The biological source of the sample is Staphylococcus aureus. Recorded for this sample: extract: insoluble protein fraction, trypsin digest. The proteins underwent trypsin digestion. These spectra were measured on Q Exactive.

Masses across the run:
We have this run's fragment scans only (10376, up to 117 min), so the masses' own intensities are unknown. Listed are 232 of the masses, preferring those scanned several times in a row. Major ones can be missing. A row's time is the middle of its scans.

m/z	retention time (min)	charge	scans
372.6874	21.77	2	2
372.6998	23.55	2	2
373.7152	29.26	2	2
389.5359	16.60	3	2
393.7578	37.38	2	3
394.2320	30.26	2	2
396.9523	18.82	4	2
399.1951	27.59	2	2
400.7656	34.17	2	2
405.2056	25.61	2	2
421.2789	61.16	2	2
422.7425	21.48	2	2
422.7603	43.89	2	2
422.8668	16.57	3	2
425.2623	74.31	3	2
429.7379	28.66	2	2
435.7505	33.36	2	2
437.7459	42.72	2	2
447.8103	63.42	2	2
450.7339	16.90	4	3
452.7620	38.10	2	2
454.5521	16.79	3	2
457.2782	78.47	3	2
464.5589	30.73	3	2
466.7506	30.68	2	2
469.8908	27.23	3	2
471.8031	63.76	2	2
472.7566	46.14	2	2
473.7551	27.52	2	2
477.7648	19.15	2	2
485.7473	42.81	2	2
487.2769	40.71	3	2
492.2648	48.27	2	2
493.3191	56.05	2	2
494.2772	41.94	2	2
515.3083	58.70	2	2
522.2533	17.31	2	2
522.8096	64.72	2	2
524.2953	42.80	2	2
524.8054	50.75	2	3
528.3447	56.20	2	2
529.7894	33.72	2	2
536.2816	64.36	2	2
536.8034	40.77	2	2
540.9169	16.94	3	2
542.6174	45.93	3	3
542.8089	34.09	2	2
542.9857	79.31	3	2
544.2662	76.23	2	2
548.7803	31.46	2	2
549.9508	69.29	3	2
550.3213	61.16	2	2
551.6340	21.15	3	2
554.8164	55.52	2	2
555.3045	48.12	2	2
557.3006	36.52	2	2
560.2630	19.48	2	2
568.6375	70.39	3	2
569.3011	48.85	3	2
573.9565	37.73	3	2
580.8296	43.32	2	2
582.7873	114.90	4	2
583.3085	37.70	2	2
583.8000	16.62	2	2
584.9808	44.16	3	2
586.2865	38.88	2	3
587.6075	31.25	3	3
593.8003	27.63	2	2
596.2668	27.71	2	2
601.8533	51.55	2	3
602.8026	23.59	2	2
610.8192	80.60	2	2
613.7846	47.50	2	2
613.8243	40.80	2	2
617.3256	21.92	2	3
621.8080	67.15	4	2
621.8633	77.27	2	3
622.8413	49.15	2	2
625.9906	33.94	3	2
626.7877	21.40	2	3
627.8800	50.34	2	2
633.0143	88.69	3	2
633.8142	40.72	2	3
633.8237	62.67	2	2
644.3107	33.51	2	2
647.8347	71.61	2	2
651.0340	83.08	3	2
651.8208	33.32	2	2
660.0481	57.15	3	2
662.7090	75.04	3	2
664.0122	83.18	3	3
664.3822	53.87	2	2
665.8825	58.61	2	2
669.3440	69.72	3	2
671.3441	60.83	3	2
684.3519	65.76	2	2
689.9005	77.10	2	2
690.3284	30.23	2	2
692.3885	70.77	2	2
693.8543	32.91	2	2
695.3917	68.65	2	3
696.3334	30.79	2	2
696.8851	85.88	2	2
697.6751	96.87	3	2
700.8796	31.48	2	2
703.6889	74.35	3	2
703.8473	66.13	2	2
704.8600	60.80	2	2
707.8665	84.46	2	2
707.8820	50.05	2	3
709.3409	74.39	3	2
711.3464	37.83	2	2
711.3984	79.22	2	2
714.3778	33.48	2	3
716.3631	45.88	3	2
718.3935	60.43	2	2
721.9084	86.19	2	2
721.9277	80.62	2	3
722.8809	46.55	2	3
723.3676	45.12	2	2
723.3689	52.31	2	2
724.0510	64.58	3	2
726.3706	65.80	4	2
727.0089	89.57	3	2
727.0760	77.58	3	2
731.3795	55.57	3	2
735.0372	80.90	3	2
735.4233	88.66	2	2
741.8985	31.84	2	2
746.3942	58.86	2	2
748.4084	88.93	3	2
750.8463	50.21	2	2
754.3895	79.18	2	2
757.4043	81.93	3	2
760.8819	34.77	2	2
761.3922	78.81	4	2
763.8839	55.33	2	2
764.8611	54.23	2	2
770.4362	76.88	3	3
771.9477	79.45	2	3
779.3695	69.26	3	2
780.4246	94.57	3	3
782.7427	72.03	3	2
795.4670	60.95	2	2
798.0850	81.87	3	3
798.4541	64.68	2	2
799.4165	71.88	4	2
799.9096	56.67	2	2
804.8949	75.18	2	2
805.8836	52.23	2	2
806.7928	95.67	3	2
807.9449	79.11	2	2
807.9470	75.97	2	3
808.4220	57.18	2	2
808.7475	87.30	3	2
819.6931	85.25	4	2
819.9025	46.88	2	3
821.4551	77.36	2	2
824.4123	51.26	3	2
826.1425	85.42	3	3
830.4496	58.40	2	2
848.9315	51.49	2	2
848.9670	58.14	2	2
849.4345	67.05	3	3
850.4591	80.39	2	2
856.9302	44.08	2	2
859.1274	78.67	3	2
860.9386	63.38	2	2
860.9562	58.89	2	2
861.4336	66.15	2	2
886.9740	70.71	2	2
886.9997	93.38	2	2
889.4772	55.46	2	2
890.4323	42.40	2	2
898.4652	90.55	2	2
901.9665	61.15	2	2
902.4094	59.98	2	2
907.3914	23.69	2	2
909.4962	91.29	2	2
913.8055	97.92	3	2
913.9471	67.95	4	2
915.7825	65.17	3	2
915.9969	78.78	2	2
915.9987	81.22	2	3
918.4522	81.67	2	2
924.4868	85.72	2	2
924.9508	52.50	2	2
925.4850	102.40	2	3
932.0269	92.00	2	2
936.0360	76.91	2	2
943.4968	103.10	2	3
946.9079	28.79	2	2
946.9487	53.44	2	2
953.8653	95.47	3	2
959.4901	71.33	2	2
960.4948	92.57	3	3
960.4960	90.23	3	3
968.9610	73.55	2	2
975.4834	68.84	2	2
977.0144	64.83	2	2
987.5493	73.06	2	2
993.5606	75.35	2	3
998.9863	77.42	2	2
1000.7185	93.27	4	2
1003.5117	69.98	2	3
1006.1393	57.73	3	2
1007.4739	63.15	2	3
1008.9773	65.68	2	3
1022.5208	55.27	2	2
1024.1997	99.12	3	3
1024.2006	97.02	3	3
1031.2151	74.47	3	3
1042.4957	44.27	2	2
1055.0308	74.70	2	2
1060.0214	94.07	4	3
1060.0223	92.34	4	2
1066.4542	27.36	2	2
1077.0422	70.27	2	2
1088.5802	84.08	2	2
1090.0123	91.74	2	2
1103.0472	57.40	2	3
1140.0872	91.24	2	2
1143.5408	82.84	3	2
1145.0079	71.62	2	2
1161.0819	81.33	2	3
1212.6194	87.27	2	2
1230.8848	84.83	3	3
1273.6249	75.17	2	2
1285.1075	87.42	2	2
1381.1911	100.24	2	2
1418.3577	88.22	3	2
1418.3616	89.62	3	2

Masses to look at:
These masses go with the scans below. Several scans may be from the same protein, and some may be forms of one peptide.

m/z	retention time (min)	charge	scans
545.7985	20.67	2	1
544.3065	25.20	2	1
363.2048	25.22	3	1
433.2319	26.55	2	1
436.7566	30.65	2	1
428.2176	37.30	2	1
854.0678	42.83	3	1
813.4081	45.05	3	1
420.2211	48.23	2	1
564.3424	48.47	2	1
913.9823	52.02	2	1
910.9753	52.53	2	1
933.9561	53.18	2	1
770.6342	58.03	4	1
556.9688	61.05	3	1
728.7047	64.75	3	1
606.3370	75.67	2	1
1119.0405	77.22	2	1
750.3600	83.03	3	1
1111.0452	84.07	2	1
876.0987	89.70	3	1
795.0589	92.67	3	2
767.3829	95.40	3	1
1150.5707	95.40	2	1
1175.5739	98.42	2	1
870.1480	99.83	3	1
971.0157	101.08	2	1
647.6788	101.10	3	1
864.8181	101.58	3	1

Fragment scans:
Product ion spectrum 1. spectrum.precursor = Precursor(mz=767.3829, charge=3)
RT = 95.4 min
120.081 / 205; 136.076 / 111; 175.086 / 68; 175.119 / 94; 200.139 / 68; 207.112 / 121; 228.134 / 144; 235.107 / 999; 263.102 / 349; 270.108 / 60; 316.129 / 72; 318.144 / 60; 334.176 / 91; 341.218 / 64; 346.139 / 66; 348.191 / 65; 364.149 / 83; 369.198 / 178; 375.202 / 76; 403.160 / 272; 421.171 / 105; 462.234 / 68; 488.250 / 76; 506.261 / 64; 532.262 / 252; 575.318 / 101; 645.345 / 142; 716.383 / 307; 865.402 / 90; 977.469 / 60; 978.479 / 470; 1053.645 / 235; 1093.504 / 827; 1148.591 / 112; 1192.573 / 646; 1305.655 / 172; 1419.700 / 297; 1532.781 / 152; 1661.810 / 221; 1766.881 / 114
Peak labels: immonium F = 120.081, immonium Y = 136.076, y1 = 175.119, internal-LN-CO = 200.139, internal-LN = 228.134, a2 = 235.107, b2 = 263.102, internal-LYG = 334.176, internal-LNL = 341.218, b3-H2O = 346.139, internal-ISF = 348.191, b3 = 364.149, y3 = 369.198, internal-FLN = 375.202, b4-H2O = 403.160, b4 = 421.171, internal-SFLN = 462.234, y4 = 532.262, y5 = 645.345, y6 = 716.383, b9-H2O = 977.469, y8 = 978.479, y9 = 1093.504, y10 = 1192.573, y11 = 1305.655, y12 = 1419.700, y13 = 1532.781, y15 = 1766.881
Peptide candidates:
1) DFTGISFLNLVDFDALYGHR: 0.99
Protein: Phosphopentomutase (deoB, P63925)

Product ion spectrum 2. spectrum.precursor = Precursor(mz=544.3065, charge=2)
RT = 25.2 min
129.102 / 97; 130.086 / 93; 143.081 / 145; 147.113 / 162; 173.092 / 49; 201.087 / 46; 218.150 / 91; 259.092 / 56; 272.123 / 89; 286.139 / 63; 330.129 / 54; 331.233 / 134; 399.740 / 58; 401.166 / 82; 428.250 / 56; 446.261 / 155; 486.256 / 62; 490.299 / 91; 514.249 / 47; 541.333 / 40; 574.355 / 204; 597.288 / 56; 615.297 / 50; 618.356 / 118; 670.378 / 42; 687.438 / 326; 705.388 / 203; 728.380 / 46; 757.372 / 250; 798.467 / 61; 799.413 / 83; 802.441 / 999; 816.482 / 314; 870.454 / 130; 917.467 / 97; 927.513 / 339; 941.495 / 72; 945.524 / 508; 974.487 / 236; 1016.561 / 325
Peak labels: y1-H2O = 129.102, y1-NH3 = 130.086, b2 = 143.081, y1 = 147.113, internal-AE-CO = 173.092, internal-AE = 201.087, y2 = 218.150, internal-EE = 259.092, b3 = 272.123, internal-AEE = 330.129, y3 = 331.233, y7-H2O++ = 399.740, b4 = 401.166, y4-H2O = 428.250, y4 = 446.261, a5 = 486.256, b5 = 514.249, y5 = 574.355, y6 = 687.438, b7 = 757.372, y7-H2O = 798.467, y7 = 816.482, b8 = 870.454, y8-H2O = 927.513, b9 = 941.495, y8 = 945.524, y9 = 1016.561
Peptide candidates:
1) AAEELKDIAK: 0.90
Protein: Probable manganese-dependent inorganic pyrophosphatase (ppaC, P65752)
Another precursor seems to contribute: IGDPSQTITR/2 at m/z 544.29, with b3 = 286.139, y4 = 490.299, y5 = 618.356, y6 = 705.388, y7 = 802.441, y8 = 917.467, y9 = 974.487

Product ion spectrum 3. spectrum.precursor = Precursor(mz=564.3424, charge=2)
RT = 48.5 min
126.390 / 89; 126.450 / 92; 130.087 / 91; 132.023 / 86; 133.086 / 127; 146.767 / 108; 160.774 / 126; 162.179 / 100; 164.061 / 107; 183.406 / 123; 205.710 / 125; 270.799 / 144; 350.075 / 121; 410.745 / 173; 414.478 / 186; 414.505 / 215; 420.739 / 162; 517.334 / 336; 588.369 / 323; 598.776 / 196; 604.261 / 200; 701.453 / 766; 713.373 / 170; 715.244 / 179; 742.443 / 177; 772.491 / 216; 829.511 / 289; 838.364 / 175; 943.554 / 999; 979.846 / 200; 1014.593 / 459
Peak labels: y1-NH3 = 130.087, y5 = 517.334, y6 = 588.369, y7 = 701.453, y8 = 772.491, y9 = 829.511, y10 = 943.554, y11 = 1014.593
Peptide candidates:
1) LANGALAGSILK: 0.99
Protein: N-acetylglucosamine-6-phosphate deacetylase (TMSFP482_06510, A0A5S9I380)

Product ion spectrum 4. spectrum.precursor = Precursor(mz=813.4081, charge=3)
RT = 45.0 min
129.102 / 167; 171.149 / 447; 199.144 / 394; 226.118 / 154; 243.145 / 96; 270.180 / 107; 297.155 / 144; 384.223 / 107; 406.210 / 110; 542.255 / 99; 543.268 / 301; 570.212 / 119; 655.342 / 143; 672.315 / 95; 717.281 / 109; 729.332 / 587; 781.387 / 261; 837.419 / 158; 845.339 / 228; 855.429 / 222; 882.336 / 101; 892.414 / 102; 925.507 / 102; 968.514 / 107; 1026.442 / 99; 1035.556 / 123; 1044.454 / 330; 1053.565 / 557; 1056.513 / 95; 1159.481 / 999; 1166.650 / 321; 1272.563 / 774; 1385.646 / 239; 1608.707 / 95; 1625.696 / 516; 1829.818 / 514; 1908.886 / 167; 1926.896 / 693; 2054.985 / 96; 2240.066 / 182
Peak labels: y1-H2O = 129.102, a2 = 171.149, b2 = 199.144, internal-NK = 243.145, b3 = 270.180, b4 = 384.223, y3 = 406.210, internal-PASGTQ = 542.255, y4 = 543.268, y5 = 672.315, y6 = 729.332, b10 = 925.507, y8-H2O = 1026.442, b11-H2O = 1035.556, y8 = 1044.454, b11 = 1053.565, y9 = 1159.481, b12 = 1166.650, y10 = 1272.563, y11 = 1385.646, y17-H2O = 1908.886, y17 = 1926.896, y18 = 2054.985, y20 = 2240.066
Peptide candidates:
1) VVANKPASGTQIIDEWGEHQMK: 0.99
Protein: Phosphopentomutase (deoB, P63925)

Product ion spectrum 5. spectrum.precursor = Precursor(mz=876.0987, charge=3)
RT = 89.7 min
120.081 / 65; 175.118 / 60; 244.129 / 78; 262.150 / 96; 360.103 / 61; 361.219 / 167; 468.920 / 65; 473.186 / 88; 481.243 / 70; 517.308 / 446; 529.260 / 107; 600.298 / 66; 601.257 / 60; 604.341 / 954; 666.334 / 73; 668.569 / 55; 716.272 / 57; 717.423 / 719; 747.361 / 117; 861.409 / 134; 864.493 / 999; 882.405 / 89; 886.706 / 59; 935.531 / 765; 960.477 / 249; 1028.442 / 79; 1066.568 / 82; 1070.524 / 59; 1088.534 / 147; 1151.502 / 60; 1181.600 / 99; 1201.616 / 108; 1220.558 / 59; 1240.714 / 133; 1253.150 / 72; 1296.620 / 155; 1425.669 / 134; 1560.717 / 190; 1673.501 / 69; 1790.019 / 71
Peak labels: immonium F = 120.081, y1 = 175.118, b2 = 244.129, y2 = 262.150, internal-EDD = 360.103, y3 = 361.219, internal-LEDD = 473.186, y5 = 517.308, b5 = 529.260, b6 = 600.298, y6 = 604.341, y7 = 717.423, b7 = 747.361, b8 = 861.409, y8 = 864.493, y9 = 935.531, b9 = 960.477, y10 = 1066.568, b10-H2O = 1070.524, b10 = 1088.534, y11 = 1181.600, b11 = 1201.616, y12 = 1296.620, y13 = 1425.669, b14 = 1560.717
Peptide candidates:
1) DKVGEAFNVQLEDDMAFLSGVVSR: 0.99
Protein: Probable manganese-dependent inorganic pyrophosphatase (ppaC, P65752)

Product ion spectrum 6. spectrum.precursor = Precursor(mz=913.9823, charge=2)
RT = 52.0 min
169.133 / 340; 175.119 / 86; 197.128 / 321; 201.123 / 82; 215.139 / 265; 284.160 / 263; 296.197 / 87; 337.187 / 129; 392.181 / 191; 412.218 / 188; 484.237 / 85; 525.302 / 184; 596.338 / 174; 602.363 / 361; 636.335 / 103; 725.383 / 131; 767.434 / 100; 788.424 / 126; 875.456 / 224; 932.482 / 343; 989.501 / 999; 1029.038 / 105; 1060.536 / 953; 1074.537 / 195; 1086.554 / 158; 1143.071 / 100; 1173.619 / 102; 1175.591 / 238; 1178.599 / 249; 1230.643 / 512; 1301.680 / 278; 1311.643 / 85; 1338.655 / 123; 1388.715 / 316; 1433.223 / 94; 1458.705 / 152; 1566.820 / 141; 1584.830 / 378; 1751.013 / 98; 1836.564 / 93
Peak labels: internal-PV-CO = 169.133, y1 = 175.119, internal-PV = 197.128, a2 = 215.139, internal-PVS = 284.160, internal-PVSAG = 412.218, internal-PVSAGL = 525.302, y6 = 602.363, b7-H2O = 636.335, b8 = 767.434, y8 = 788.424, y9 = 875.456, y10 = 932.482, y11 = 989.501, y12 = 1060.536, y13 = 1173.619, y14 = 1230.643, y15 = 1301.680, y16 = 1388.715, y18-H2O = 1566.820, y18 = 1584.830
Peptide candidates:
1) EIPVSAGLAGGSADAAATLR: 0.99
Protein: Putative 4-diphosphocytidyl-2-C-methyl-D-erythritol kinase (SAV0495, P65180)
Another precursor seems to contribute: LYDVYTGIQNGTLEDK/2 at m/z 914.95, with b3 = 392.181, y10 = 1074.537, y11 = 1175.591, y12 = 1338.655

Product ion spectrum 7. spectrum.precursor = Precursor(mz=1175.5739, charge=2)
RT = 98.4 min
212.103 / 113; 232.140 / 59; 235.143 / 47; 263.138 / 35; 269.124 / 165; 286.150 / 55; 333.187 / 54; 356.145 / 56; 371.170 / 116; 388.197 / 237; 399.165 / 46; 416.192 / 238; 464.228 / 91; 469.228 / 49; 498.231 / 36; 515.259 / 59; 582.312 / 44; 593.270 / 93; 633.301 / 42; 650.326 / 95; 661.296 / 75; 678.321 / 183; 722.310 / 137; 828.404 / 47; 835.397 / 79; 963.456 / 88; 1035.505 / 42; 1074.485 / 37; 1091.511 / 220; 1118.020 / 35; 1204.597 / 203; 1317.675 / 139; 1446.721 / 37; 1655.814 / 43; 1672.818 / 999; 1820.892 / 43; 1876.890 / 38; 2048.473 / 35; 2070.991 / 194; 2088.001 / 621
Peak labels: internal-PN = 212.103, y2 = 232.140, a2 = 235.143, b2 = 263.138, internal-PNG = 269.124, y3 = 333.187, internal-PEE = 356.145, internal-PNGF = 416.192, y4 = 464.228, internal-PEEL = 469.228, internal-PEELI = 582.312, y5 = 593.270, a6 = 650.326, b6-NH3 = 661.296, b6 = 678.321, y6 = 722.310, y14-NH3++ = 828.404, y7 = 835.397, y8 = 963.456, y18-H2O++ = 1035.505, y9-NH3 = 1074.485, y9 = 1091.511, y10 = 1204.597, y11 = 1317.675, y12 = 1446.721, y14 = 1672.818, y16 = 1876.890, y18-NH3 = 2070.991, y18 = 2088.001
Peptide candidates:
1) VYPNGFPEELIQQIEEMTGR: 0.99
Protein: Phosphopentomutase (deoB, P63925)

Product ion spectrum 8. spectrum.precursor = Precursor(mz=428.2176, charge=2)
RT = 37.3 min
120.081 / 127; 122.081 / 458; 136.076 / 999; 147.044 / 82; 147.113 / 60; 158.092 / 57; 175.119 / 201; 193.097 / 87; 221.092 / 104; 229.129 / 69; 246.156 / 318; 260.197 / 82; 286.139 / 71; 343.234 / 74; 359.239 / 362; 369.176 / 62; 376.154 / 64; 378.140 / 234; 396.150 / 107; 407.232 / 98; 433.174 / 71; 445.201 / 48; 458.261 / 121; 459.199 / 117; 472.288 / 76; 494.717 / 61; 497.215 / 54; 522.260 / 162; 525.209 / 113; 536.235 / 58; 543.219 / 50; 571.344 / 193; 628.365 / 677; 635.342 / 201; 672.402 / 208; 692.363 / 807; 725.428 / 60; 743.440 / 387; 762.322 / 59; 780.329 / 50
Peak labels: immonium Y = 136.076, y1 = 147.113, a2 = 193.097, b2 = 221.092, y2 = 260.197, internal-GLD = 286.139, y3-CH4SO = 343.234, internal-LDM[Oxidation] = 376.154, y3 = 407.232, internal-GLDM[Oxidation] = 433.174, y4-CH4SO = 458.261, y4 = 522.260, y5-CH4SO = 571.344, y6-CH4SO = 628.365, y5 = 635.342, y6 = 692.363
Peptide candidates:
1) YGLDM[Oxidation]LK: 0.99
Protein: Probable manganese-dependent inorganic pyrophosphatase (ppaC, P65752)

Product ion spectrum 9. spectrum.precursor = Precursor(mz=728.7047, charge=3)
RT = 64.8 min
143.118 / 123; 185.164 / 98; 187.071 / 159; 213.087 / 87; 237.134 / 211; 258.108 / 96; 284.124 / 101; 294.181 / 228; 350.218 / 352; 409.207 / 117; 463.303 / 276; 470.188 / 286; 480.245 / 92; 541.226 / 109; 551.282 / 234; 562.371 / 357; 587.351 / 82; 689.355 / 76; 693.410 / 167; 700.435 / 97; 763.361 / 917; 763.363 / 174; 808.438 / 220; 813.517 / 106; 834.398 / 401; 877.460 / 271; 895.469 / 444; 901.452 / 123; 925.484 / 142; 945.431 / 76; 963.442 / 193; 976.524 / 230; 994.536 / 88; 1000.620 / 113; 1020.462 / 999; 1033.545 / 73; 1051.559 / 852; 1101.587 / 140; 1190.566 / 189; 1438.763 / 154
Peak labels: internal-GE = 187.071, internal-PD = 213.087, b2 = 237.134, internal-GEA = 258.108, internal-APD = 284.124, y2 = 294.181, b3 = 350.218, y3 = 409.207, b4 = 463.303, internal-PDAAD = 470.188, y4 = 480.245, y5 = 551.282, b5 = 562.371, b6 = 693.410, y7 = 763.363, b7 = 808.438, y8 = 834.398, b8-H2O = 877.460, b8 = 895.469, y9-H2O = 945.431, y9 = 963.442, b9-H2O = 976.524, b9 = 994.536, y10 = 1020.462, b10-H2O = 1033.545, b10 = 1051.559, y12 = 1190.566
Peptide candidates:
1) VHLIVMDSVGIGEAPDAADFK: 0.99
Protein: Phosphopentomutase (deoB, P63925)

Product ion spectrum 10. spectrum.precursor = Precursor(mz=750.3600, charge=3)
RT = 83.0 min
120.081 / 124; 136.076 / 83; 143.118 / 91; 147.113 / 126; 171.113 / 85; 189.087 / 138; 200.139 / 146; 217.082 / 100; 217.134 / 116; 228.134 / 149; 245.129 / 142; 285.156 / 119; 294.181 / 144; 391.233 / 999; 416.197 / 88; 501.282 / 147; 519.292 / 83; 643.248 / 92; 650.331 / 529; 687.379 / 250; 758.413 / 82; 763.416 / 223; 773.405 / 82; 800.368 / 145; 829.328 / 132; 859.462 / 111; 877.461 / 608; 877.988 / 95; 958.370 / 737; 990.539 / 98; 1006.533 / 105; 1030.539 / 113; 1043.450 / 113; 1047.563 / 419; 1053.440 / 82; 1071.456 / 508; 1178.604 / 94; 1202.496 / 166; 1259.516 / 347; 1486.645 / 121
Peak labels: immonium F = 120.081, internal-GL-CO = 143.118, y1 = 147.113, internal-GL = 171.113, a2 = 189.087, internal-LN-CO = 200.139, b2 = 217.082, internal-PF-CO = 217.134, internal-LN = 228.134, internal-PF = 245.129, internal-GLN = 285.156, y2 = 294.181, y3 = 391.233, internal-MGLN = 416.197, y4-H2O = 501.282, y4 = 519.292, b6 = 643.248, y5 = 650.331, y6 = 763.416, b14++ = 800.368, b7 = 829.328, y7 = 877.461, b8 = 958.370, y8 = 990.539, y9-NH3 = 1030.539, y9 = 1047.563, b9-H2O = 1053.440, b9 = 1071.456, y10 = 1178.604, b10 = 1202.496, b11 = 1259.516, b13 = 1486.645
Peptide candidates:
1) DTMTGHWEIMGLNIMQPFK: 0.99
Protein: Phosphopentomutase (deoB, P63925)

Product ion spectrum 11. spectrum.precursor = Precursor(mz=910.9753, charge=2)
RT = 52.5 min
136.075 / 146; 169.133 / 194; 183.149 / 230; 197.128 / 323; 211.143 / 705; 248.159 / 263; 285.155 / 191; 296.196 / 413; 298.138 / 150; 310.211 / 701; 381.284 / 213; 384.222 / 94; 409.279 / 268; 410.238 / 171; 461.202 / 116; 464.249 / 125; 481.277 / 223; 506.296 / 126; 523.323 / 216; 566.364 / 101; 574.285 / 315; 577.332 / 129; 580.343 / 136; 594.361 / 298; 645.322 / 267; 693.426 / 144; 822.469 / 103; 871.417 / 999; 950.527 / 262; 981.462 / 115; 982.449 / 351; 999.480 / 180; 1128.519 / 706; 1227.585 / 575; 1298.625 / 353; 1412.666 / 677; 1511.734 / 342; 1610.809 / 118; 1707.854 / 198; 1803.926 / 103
Peak labels: immonium Y = 136.075, internal-PV-CO = 169.133, a2 = 183.149, internal-PV = 197.128, b2 = 211.143, y2 = 248.159, internal-VNA = 285.155, internal-PVV = 296.196, internal-PEA = 298.138, b3 = 310.211, a4 = 381.284, internal-VVNA = 384.222, b4 = 409.279, internal-PVVN = 410.238, internal-PEAY = 461.202, internal-PVVNA = 481.277, b5-NH3 = 506.296, b5 = 523.323, a6 = 566.364, y4 = 574.285, b6-NH3 = 577.332, internal-PVVNAV = 580.343, b6 = 594.361, y5 = 645.322, b7 = 693.426, b8 = 822.469, y7 = 871.417, b9 = 950.527, y8-H2O = 981.462, y8-NH3 = 982.449, y8 = 999.480, y9 = 1128.519, y10 = 1227.585, y11 = 1298.625, y12 = 1412.666, y13 = 1511.734, y14 = 1610.809, y15 = 1707.854
Peptide candidates:
1) LPVVNAVEQPEAYYTK: 0.99
Protein: Phosphopentomutase (deoB, P63925)

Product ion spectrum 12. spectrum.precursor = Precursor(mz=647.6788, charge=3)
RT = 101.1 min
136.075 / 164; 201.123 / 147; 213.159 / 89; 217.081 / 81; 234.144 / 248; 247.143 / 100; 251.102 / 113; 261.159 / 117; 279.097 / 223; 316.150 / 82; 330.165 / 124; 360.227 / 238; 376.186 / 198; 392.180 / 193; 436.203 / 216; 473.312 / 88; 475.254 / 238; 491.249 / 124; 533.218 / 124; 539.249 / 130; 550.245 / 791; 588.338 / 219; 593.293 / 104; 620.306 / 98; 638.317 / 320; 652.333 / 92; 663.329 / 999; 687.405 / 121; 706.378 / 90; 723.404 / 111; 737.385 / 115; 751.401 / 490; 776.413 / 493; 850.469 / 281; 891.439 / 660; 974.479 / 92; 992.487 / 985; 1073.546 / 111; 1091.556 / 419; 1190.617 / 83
Peak labels: immonium Y = 136.075, internal-VT = 201.123, internal-VL = 213.159, internal-TD = 217.081, y2 = 234.144, internal-FV = 247.143, a2 = 251.102, internal-LF = 261.159, b2 = 279.097, internal-VTD = 316.150, internal-TDI = 330.165, internal-LFV = 360.227, internal-DLF = 376.186, b3 = 392.180, y4 = 436.203, internal-LFVL = 473.312, internal-DLFV = 475.254, y5-NH3 = 533.218, b4 = 539.249, y5 = 550.245, b5-H2O = 620.306, b5 = 638.317, y6 = 663.329, a6 = 723.404, b6 = 751.401, y7 = 776.413, b7 = 850.469, y8 = 891.439, y9-H2O = 974.479, y9 = 992.487, y10-H2O = 1073.546, y10 = 1091.556, y11 = 1190.617
Peptide candidates:
1) YDLFVLVVTDIINSDSK: 0.99
Protein: Probable manganese-dependent inorganic pyrophosphatase (ppaC, P65752)

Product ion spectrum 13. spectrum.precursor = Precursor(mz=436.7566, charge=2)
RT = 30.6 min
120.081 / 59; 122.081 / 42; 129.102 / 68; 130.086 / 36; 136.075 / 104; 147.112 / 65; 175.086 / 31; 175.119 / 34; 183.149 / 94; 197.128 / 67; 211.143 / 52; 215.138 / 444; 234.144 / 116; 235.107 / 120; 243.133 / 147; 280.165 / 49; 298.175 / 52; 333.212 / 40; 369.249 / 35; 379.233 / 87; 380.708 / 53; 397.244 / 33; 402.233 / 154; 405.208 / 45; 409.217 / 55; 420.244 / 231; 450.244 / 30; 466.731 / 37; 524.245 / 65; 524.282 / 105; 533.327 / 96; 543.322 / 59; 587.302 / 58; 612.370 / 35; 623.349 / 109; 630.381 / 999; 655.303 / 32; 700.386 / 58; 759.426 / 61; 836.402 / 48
Peak labels: y1-H2O = 129.102, y1-NH3 = 130.086, y1 = 147.112, internal-PI-CO = 183.149, internal-PI = 211.143, a2 = 215.138, y2 = 234.144, b2 = 243.133, internal-PIS-H2O = 280.165, internal-PIS = 298.175, y3 = 333.212, internal-PISV = 397.244, y4-H2O = 402.233, y4 = 420.244, y5 = 533.327, y6-H2O = 612.370, y6 = 630.381, y7 = 759.426
Peptide candidates:
1) LEPISVSK: 0.99
Protein: Putative 4-diphosphocytidyl-2-C-methyl-D-erythritol kinase (SAV0495, P65180)

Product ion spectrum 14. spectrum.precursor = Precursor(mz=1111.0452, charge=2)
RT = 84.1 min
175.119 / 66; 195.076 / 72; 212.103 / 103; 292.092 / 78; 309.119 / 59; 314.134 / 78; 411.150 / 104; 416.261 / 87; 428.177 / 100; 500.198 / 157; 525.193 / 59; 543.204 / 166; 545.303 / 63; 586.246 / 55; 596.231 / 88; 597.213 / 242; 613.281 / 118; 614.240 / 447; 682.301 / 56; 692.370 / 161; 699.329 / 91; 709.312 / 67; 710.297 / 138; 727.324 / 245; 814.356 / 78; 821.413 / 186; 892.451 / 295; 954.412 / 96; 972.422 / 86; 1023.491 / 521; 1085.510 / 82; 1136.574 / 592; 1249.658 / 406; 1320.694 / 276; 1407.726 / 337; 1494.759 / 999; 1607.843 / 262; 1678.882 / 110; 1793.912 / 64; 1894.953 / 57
Peak labels: y1 = 175.119, b2-NH3 = 195.076, b2 = 212.103, b3-H2O = 309.119, internal-PDT = 314.134, b4-NH3 = 411.150, y3 = 416.261, b4 = 428.177, internal-PDTDA = 500.198, b5-H2O = 525.193, b5 = 543.204, y4 = 545.303, a6 = 586.246, b6-H2O = 596.231, b6-NH3 = 597.213, internal-PDTDAI = 613.281, b6 = 614.240, y5 = 692.370, a7 = 699.329, b7-H2O = 709.312, b7-NH3 = 710.297, b7 = 727.324, b8 = 814.356, y6 = 821.413, y7 = 892.451, b10-H2O = 954.412, b10 = 972.422, y8 = 1023.491, b11 = 1085.510, y9 = 1136.574, y10 = 1249.658, y11 = 1320.694, y12 = 1407.726, y13 = 1494.759, y14 = 1607.843, y15 = 1678.882, y16 = 1793.912, y17 = 1894.953
Peptide candidates:
1) NPDTDAISSAIIMAEFEQLR: 0.99
Protein: Probable manganese-dependent inorganic pyrophosphatase (ppaC, P65752)

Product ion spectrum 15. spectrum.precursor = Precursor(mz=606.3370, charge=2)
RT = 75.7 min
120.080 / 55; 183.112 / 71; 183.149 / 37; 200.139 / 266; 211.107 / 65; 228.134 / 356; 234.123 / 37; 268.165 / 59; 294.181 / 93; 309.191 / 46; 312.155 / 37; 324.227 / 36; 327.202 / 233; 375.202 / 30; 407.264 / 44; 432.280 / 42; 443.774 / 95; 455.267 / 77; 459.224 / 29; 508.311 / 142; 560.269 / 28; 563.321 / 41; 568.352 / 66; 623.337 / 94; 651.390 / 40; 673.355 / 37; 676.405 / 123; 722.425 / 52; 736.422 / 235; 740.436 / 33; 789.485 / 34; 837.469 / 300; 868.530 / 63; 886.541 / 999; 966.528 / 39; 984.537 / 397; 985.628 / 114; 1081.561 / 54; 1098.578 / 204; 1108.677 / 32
Peak labels: immonium F = 120.080, a2 = 200.139, b2-NH3 = 211.107, b2 = 228.134, y2 = 294.181, b3 = 375.202, y3 = 407.264, b4-NH3 = 459.224, y4 = 508.311, y5 = 623.337, y6 = 736.422, y7 = 837.469, y8-H2O = 966.528, y8 = 984.537, y9-NH3 = 1081.561, y9 = 1098.578
Peptide candidates:
1) INFTLDTLFK: 0.99
Protein: Putative 4-diphosphocytidyl-2-C-methyl-D-erythritol kinase (SAV0495, P65180)

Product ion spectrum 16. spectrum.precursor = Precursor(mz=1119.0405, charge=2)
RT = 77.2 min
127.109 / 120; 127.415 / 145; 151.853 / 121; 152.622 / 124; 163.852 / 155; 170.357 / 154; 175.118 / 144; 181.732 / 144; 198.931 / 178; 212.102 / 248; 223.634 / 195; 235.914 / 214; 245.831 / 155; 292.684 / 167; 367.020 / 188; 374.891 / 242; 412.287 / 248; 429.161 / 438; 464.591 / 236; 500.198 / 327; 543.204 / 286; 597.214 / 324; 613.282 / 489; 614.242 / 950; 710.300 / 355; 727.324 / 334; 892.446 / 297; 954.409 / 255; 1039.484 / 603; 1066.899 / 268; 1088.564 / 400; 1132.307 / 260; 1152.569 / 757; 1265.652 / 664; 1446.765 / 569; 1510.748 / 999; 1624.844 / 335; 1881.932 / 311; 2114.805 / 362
Against scan 14, this peptide measures about 15.99 Da heavier. Recurring here: that scan's b2, b5, b6, b7, y1 and y7. Moved by the same mass: scan 14's y8 to 1039.484, y9 to 1152.569, y10 to 1265.652, y13 to 1510.748.
Peak labels: y1 = 175.118, b2 = 212.102, internal-PDTD = 429.161, internal-PDTDA = 500.198, b5 = 543.204, b6-NH3 = 597.214, internal-PDTDAI = 613.282, b6 = 614.242, b7-NH3 = 710.300, b7 = 727.324, y7 = 892.446, b10-H2O = 954.409, y8 = 1039.484, y9-CH4SO = 1088.564, y9 = 1152.569, y10 = 1265.652, y13 = 1510.748
Peptide candidates:
1) NPDTDAISSAIIM[Oxidation]AEFEQLR: 0.90
Protein: Probable manganese-dependent inorganic pyrophosphatase (ppaC, P65752)

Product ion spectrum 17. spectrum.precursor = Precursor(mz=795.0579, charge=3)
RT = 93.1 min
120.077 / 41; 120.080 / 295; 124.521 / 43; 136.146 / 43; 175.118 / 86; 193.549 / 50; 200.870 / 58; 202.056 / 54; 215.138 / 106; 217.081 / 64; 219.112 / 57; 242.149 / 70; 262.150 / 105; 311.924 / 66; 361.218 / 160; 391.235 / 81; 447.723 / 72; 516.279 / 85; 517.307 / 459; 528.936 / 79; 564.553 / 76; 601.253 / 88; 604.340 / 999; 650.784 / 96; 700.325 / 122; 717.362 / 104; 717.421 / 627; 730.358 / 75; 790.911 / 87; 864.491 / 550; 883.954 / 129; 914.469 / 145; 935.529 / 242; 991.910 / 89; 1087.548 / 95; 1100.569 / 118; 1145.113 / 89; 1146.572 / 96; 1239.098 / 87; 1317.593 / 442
Relative to scan 5, this peptide measures about 243.12 Da lighter. The peaks in common include scan 5's y1, y2, y3, y5, y6, y7, y8 and y9. Shifted by that mass: that scan's b9 to 717.362 (b7 here), b14 to 1317.593 (b12 here).
Peak labels: immonium F = 120.080, y1 = 175.118, internal-AF = 219.112, internal-QL = 242.149, y2 = 262.150, y3 = 361.218, y5 = 517.307, b6-NH3 = 601.253, y6 = 604.340, b7-NH3 = 700.325, b7 = 717.362, y7 = 717.421, y8 = 864.491, y9 = 935.529, b10 = 1087.548, b12 = 1317.593
Peptide candidates:
1) VGEAFNVQLEDDMAFLSGVVSR: 0.99
Protein: Probable manganese-dependent inorganic pyrophosphatase (ppaC, P65752)

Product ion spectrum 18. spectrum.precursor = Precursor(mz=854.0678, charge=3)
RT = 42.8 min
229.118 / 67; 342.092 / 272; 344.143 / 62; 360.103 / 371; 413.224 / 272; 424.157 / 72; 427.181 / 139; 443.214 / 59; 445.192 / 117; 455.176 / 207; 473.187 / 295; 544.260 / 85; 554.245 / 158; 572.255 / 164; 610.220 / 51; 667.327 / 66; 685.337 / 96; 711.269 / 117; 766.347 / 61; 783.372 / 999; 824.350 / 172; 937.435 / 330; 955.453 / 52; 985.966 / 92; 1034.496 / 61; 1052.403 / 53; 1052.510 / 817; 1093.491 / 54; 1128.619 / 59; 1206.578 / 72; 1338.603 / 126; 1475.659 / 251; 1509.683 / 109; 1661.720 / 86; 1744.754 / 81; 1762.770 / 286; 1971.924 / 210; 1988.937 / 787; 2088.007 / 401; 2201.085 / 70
Peak labels: internal-DL = 229.118, b3-H2O = 342.092, internal-DDL = 344.143, b3 = 360.103, y3 = 413.224, internal-DHGN = 424.157, internal-DDLV = 443.214, a4 = 445.192, b4-H2O = 455.176, b4 = 473.187, a5 = 544.260, b5-H2O = 554.245, b5 = 572.255, b6-H2O = 667.327, b6 = 685.337, y7-NH3 = 766.347, y7 = 783.372, y9 = 955.453, y19-H2O++ = 985.966, y10-H2O = 1034.496, y10 = 1052.510, y13 = 1338.603, y14 = 1475.659, y16 = 1661.720, y17-H2O = 1744.754, y17 = 1762.770, y19-NH3 = 1971.924, y19 = 1988.937, y20 = 2088.007, y21 = 2201.085
Peptide candidates:
1) EDDLVIITADHGNDPTAPGTDHTR: 0.99
Protein: Phosphopentomutase (deoB, P63925)

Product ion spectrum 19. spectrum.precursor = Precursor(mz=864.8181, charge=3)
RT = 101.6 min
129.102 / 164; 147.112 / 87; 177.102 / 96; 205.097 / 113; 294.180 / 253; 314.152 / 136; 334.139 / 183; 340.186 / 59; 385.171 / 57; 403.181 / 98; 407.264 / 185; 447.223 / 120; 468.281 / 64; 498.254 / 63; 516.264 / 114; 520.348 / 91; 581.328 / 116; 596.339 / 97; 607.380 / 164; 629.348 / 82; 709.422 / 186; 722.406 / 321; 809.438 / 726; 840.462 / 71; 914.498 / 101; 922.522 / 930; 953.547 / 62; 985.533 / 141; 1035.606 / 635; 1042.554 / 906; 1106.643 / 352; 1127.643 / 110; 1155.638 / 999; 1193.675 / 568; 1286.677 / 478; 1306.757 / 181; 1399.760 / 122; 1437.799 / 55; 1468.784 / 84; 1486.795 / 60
Peak labels: y1-H2O = 129.102, y1 = 147.112, a2 = 177.102, b2 = 205.097, y2 = 294.180, b3 = 334.139, internal-PEI = 340.186, internal-ISDS = 403.181, y3 = 407.264, b4 = 447.223, internal-EIKP = 468.281, y4 = 520.348, internal-PEIAGL = 581.328, y5 = 607.380, y6 = 722.406, y7 = 809.438, b8 = 914.498, y8 = 922.522, b9 = 985.533, y9 = 1035.606, b10 = 1042.554, y10 = 1106.643, a11 = 1127.643, b11 = 1155.638, y11 = 1193.675, b12 = 1286.677, y12 = 1306.757, b13 = 1399.760, y13 = 1437.799, b14-H2O = 1468.784, b14 = 1486.795
Peptide candidates:
1) GFEIKPEIAGLMLSAIISDSLLFK: 0.99
Protein: Probable manganese-dependent inorganic pyrophosphatase (ppaC, P65752)

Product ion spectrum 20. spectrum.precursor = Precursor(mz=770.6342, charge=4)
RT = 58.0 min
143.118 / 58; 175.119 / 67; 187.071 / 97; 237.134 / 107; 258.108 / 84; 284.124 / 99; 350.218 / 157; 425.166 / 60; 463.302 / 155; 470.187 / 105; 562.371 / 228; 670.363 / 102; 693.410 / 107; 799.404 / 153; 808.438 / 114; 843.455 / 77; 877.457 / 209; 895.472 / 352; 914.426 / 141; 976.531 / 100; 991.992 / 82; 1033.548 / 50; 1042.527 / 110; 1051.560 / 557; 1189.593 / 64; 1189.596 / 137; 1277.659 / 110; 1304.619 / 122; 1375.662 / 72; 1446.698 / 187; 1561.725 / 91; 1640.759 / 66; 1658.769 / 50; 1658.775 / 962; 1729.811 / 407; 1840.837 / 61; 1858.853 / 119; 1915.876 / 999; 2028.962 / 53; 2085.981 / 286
Against scan 9, the neutral mass is about 895.42 Da heavier. Shared peaks include that scan's b2, b3, b4, b5, b6, b7, b8 and b10. Moved by the same mass: scan 9's y2 to 1189.596 (y10 here), y3 to 1304.619 (y11 here), y4 to 1375.662 (y12 here), y5 to 1446.698 (y13 here), y7 to 1658.775 (y15 here).
Peak labels: y1 = 175.119, internal-GE = 187.071, b2 = 237.134, internal-GEA = 258.108, internal-APD = 284.124, b3 = 350.218, b4 = 463.302, internal-PDAAD = 470.187, b5 = 562.371, y6 = 670.363, b6 = 693.410, y7 = 799.404, b7 = 808.438, b8-H2O = 877.457, b8 = 895.472, y8 = 914.426, b9-H2O = 976.531, b10-H2O = 1033.548, y9 = 1042.527, b10 = 1051.560, y10 = 1189.596, y11 = 1304.619, y12 = 1375.662, y13 = 1446.698, y14 = 1561.725, y15-H2O = 1640.759, y15 = 1658.775, y16 = 1729.811, y17-H2O = 1840.837, y17 = 1858.853, y18 = 1915.876, y19 = 2028.962, y20 = 2085.981
Peptide candidates:
1) VHLIVMDSVGIGEAPDAADFKDEGSHTLR: 0.95
2) HVLIVMDSVGIGEAPDAADFKDEGSHTLR: 0.05
Protein: Phosphopentomutase (deoB, P63925)

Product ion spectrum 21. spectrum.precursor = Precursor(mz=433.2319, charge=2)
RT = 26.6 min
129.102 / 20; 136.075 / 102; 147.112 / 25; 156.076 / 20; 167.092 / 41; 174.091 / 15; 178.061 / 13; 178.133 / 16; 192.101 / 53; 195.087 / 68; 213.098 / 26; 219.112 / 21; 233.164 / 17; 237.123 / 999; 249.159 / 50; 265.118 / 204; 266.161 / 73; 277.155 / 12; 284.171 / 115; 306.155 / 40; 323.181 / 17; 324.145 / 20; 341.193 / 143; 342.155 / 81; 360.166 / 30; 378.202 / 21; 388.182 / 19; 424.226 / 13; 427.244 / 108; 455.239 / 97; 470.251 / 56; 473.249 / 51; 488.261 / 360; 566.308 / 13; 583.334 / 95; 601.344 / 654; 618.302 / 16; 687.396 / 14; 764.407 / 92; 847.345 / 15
Peak labels: y1-H2O = 129.102, immonium Y = 136.075, y1 = 147.112, internal-GH-CO = 167.092, internal-GH = 195.087, a2 = 237.123, internal-YI-CO = 249.159, b2 = 265.118, y2-H2O = 266.161, internal-YI = 277.155, y2 = 284.171, y3-H2O = 323.181, y3 = 341.193, internal-FGH = 342.155, b3 = 378.202, parent-H2O++ = 424.226, internal-IFGH = 455.239, y4-H2O = 470.251, y4 = 488.261, y5 = 601.344, y6 = 764.407
Peptide candidates:
1) TYIFGHK: 0.99
Protein: Probable manganese-dependent inorganic pyrophosphatase (ppaC, P65752)

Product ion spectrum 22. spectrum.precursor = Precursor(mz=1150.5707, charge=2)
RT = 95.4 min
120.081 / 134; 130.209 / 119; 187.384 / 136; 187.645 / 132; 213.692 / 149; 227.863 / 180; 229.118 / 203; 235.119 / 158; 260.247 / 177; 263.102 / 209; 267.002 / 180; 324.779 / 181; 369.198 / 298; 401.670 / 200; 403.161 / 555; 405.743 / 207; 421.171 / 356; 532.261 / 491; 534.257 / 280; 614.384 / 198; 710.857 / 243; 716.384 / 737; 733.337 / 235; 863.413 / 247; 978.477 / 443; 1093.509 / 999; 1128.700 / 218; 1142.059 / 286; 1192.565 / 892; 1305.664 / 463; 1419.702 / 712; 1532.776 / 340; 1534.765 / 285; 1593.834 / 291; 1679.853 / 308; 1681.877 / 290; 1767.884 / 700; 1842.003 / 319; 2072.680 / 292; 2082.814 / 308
The same neutral mass as scan 1, at another charge and at about the same time. Recurring here: that scan's y4, y6, y8, y9, y10, y11, y12 and y13.
Peak labels: immonium F = 120.081, b2 = 263.102, y3 = 369.198, b4-H2O = 403.161, b4 = 421.171, y4 = 532.261, b5 = 534.257, y6 = 716.384, y8 = 978.477, y9 = 1093.509, parent-NH3++ = 1142.059, y10 = 1192.565, y11 = 1305.664, y12 = 1419.702, y13 = 1532.776, y14 = 1679.853
Peptide candidates:
1) DFTGISFLNLVDFDALYGHR: 0.99
Protein: Phosphopentomutase (deoB, P63925)

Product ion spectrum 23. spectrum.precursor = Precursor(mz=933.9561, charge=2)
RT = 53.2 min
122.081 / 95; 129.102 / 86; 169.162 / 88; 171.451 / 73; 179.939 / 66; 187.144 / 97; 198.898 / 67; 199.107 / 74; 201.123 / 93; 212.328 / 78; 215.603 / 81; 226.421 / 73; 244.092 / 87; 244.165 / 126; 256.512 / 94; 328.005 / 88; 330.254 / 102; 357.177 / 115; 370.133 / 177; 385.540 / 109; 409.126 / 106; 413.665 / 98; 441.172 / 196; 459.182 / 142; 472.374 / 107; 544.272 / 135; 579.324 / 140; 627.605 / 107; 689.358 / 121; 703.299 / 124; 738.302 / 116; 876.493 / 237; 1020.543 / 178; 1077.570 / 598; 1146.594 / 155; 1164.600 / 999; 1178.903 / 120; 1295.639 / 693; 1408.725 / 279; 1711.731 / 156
Peak labels: internal-PT = 199.107, internal-TV = 201.123, internal-GAD = 244.092, internal-DGAL = 357.177, b5-H2O = 370.133, b6-H2O = 441.172, b6 = 459.182, y5 = 579.324, y8 = 876.493, y10 = 1020.543, y11 = 1077.570, y12-H2O = 1146.594, y12 = 1164.600, y13 = 1295.639, y14 = 1408.725
Peptide candidates:
1) SGADGALMSGSGPTVYGLAR: 0.90
Protein: Putative 4-diphosphocytidyl-2-C-methyl-D-erythritol kinase (SAV0495, P65180)

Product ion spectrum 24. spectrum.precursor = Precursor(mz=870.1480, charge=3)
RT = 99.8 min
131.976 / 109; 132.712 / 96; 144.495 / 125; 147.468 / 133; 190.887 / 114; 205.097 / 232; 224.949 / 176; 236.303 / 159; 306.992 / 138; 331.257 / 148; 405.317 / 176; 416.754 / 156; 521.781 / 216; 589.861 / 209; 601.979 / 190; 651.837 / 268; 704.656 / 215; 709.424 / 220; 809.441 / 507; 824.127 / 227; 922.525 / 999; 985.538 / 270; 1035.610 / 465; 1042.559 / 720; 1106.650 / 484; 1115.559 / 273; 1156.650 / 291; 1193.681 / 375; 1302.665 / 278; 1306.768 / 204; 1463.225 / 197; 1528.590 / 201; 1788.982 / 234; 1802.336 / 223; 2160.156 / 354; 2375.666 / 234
Compared with scan 19, this peptide measures about 15.99 Da heavier. Recurring here: that scan's b9, b10, y7, y8, y9, y10, y11 and y12. Shifted by that mass: that scan's b12 to 1302.665.
Peak labels: b2 = 205.097, b10++ = 521.781, b12++ = 651.837, y7 = 809.441, y8 = 922.525, b9 = 985.538, y9 = 1035.610, b10 = 1042.559, y10 = 1106.650, y11 = 1193.681, b12 = 1302.665, y12 = 1306.768
Peptide candidates:
1) GFEIKPEIAGLM[Oxidation]LSAIISDSLLFK: 0.90
Protein: Probable manganese-dependent inorganic pyrophosphatase (ppaC, P65752)

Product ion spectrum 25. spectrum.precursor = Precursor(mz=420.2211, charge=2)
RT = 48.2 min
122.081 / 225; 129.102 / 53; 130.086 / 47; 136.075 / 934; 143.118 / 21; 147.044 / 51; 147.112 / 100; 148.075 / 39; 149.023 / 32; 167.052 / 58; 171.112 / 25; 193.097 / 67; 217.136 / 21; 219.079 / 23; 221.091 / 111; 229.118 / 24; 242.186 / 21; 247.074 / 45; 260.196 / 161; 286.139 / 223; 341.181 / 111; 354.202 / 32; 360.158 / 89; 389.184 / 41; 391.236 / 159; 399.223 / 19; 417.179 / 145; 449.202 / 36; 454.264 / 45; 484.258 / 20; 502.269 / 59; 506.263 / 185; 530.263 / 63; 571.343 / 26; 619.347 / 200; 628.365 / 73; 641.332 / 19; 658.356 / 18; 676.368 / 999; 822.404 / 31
Compared with scan 8, the neutral mass is about 15.99 Da lighter. Recurring here: that scan's b2, y1 and y2. Shifted by that mass: that scan's y3 to 391.236, y4 to 506.263, y5 to 619.347, y6 to 676.368.
Peak labels: y1-H2O = 129.102, y1-NH3 = 130.086, immonium Y = 136.075, internal-GL-CO = 143.118, y1 = 147.112, internal-GL = 171.112, a2 = 193.097, internal-DM-CO = 219.079, b2 = 221.091, internal-LD = 229.118, y2-H2O = 242.186, internal-DM = 247.074, y2 = 260.196, internal-GLD = 286.139, internal-LDM = 360.158, y3 = 391.236, internal-GLDM = 417.179, b4 = 449.202, y4 = 506.263, y5 = 619.347, y6-H2O = 658.356, y6 = 676.368
Peptide candidates:
1) YGLDMLK: 0.99
Protein: Probable manganese-dependent inorganic pyrophosphatase (ppaC, P65752)

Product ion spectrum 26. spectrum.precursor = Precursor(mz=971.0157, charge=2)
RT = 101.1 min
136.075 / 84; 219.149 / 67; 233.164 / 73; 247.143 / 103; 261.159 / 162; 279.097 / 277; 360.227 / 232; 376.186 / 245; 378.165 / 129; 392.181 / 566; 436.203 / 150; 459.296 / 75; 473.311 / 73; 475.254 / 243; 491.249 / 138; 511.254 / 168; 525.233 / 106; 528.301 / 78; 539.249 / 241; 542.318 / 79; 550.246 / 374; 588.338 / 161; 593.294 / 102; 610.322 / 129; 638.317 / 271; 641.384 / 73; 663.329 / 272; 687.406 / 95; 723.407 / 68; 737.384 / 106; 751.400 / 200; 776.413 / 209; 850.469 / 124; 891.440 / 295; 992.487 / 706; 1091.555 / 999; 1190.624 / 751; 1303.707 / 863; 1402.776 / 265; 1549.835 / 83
The same neutral mass as scan 12, in a different charge state and at about the same time. Recurring here: that scan's y4, y5, y6, y7, y8, y9, y10 and y11.
Peak labels: immonium Y = 136.075, internal-FV-CO = 219.149, internal-LF-CO = 233.164, internal-FV = 247.143, internal-LF = 261.159, b2 = 279.097, internal-LFV = 360.227, internal-DLF = 376.186, b3 = 392.181, y4 = 436.203, internal-FVLV = 459.296, internal-LFVL = 473.311, internal-DLFV = 475.254, a4 = 511.254, b4 = 539.249, y5 = 550.246, a5 = 610.322, b5 = 638.317, y6 = 663.329, a6 = 723.407, b6 = 751.400, y7 = 776.413, b7 = 850.469, y8 = 891.440, y9 = 992.487, y10 = 1091.555, y11 = 1190.624, y12 = 1303.707, y13 = 1402.776, y14 = 1549.835
Peptide candidates:
1) YDLFVLVVTDIINSDSK: 0.99
Protein: Probable manganese-dependent inorganic pyrophosphatase (ppaC, P65752)

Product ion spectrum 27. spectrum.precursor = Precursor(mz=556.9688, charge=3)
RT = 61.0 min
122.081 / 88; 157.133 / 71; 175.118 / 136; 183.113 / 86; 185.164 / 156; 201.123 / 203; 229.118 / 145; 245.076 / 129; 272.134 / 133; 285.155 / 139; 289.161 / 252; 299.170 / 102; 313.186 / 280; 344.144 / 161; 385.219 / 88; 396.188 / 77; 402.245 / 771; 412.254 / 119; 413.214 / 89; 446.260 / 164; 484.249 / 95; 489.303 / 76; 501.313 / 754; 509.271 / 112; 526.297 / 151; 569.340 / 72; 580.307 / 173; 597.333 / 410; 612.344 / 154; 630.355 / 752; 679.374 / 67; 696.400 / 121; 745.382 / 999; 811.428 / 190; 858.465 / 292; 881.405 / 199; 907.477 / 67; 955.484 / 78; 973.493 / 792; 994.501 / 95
Peak labels: a2 = 157.133, y1 = 175.118, internal-DL-CO = 201.123, internal-DL = 229.118, internal-DE = 245.076, y2-NH3 = 272.134, internal-VNA = 285.155, y2 = 289.161, internal-AQV = 299.170, b3 = 313.186, internal-DLD = 344.144, y3-NH3 = 385.219, y3 = 402.245, b4 = 412.254, internal-AQVN = 413.214, y4 = 501.313, b5-NH3 = 509.271, b5 = 526.297, a6 = 569.340, b6-NH3 = 580.307, b6 = 597.333, y5-H2O = 612.344, y5 = 630.355, b7-NH3 = 679.374, b7 = 696.400, y6 = 745.382, b8 = 811.428, y7 = 858.465, y8-H2O = 955.484, y8 = 973.493
Peptide candidates:
1) IAQVNAVDLDEVLNR: 0.99
Protein: Probable manganese-dependent inorganic pyrophosphatase (ppaC, P65752)

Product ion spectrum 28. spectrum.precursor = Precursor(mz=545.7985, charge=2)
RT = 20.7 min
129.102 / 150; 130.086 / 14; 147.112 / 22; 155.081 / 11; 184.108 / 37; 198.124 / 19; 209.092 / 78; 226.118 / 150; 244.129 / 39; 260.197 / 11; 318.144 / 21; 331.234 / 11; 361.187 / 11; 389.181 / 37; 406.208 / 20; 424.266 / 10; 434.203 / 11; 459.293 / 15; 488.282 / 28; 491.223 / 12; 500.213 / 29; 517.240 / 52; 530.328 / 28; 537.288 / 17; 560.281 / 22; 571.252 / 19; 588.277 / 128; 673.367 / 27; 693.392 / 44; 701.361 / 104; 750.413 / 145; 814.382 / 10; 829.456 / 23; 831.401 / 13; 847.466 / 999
Peak labels: y1-H2O = 129.102, y1-NH3 = 130.086, y1 = 147.112, internal-PG = 155.081, b2-H2O = 226.118, b2 = 244.129, y2 = 260.197, internal-PGY = 318.144, y3 = 331.234, internal-PGYA = 389.181, internal-YAQA = 434.203, y4 = 459.293, y9++ = 488.282, internal-PGYAQ = 517.240, y5 = 530.328, parent-NH3++ = 537.288, internal-PGYAQA = 588.277, y6 = 693.392, y7 = 750.413, b8 = 831.401, y8 = 847.466
Peptide candidates:
1) DKPGYAQAIK: 0.99
Protein: Phosphopentomutase (deoB, P63925)

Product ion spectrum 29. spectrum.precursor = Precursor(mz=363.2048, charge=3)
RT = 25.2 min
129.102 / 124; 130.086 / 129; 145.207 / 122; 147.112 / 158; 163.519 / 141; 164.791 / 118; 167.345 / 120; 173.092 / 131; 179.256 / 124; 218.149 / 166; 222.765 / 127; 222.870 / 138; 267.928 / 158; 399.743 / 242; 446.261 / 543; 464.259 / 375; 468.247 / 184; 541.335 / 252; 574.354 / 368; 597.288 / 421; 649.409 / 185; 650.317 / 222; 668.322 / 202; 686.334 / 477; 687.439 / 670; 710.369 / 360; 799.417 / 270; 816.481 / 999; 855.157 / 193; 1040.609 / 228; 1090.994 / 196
The same neutral mass as scan 2, at another charge and at about the same time. Recurring here: scan 2's y1, y2, y4, y5, y6 and y7.
Peak labels: y1-H2O = 129.102, y1-NH3 = 130.086, y1 = 147.112, y2 = 218.149, y7-H2O++ = 399.743, y4 = 446.261, y8-H2O++ = 464.259, y5 = 574.354, y6 = 687.439, y7 = 816.481
Peptide candidates:
1) AAEELKDIAK: 0.99
Protein: Probable manganese-dependent inorganic pyrophosphatase (ppaC, P65752)

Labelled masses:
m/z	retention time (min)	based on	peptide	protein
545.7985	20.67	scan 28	DKPGYAQAIK	deoB
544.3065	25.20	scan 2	AAEELKDIAK	ppaC
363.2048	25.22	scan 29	AAEELKDIAK	ppaC
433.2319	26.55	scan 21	TYIFGHK	ppaC
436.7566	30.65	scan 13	LEPISVSK	SAV0495
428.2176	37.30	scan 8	YGLDM[Oxidation]LK	ppaC
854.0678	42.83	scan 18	EDDLVIITADHGNDPTAPGTDHTR	deoB
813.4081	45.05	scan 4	VVANKPASGTQIIDEWGEHQMK	deoB
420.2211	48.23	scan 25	YGLDMLK	ppaC
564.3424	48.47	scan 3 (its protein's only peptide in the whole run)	LANGALAGSILK	N-acetylglucosamine-6-phosphate deacetylase (A0A5S9I380) (rests on one peptide)
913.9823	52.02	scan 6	EIPVSAGLAGGSADAAATLR	SAV0495
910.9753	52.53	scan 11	LPVVNAVEQPEAYYTK	deoB
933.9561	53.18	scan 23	SGADGALMSGSGPTVYGLAR	SAV0495
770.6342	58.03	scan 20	VHLIVMDSVGIGEAPDAADFKDEGSHTLR	deoB
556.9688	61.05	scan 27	IAQVNAVDLDEVLNR	ppaC
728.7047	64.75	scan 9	VHLIVMDSVGIGEAPDAADFK	deoB
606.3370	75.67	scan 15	INFTLDTLFK	SAV0495
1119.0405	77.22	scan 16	NPDTDAISSAIIM[Oxidation]AEFEQLR	ppaC
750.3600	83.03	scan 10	DTMTGHWEIMGLNIMQPFK	deoB
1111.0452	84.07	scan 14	NPDTDAISSAIIMAEFEQLR	ppaC
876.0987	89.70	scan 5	DKVGEAFNVQLEDDMAFLSGVVSR	ppaC
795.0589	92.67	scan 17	VGEAFNVQLEDDMAFLSGVVSR	ppaC
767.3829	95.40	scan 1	DFTGISFLNLVDFDALYGHR	deoB
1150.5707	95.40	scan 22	DFTGISFLNLVDFDALYGHR	deoB
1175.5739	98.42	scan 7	VYPNGFPEELIQQIEEMTGR	deoB
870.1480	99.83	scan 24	GFEIKPEIAGLM[Oxidation]LSAIISDSLLFK	ppaC
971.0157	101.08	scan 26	YDLFVLVVTDIINSDSK	ppaC
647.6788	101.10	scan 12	YDLFVLVVTDIINSDSK	ppaC
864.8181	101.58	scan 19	GFEIKPEIAGLMLSAIISDSLLFK	ppaC

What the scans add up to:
- Scans 1, 4, 7, 9, 10, 11, 18, 20, 22 and 28: 9 peptides of Phosphopentomutase (deoB, P63925). These scans cover residues 8-36, 60-75, 84-122, 124-145, 273-292, 294-303 and 318-341 of its 392 residues.
- Scans 2, 5, 8, 12, 14, 16, 17, 19, 21, 24, 25, 26, 27 and 29: 9 peptides of Probable manganese-dependent inorganic pyrophosphatase (ppaC, P65752). These scans cover residues 4-30, 131-154, 165-174, 180-186, 216-230, 247-263 and 272-295 of its 309 residues.
- Scans 6, 13, 15 and 23: 4 peptides of Putative 4-diphosphocytidyl-2-C-methyl-D-erythritol kinase (SAV0495, P65180). These scans cover residues 10-19, 91-110, 216-223 and 237-256 of its 282 residues.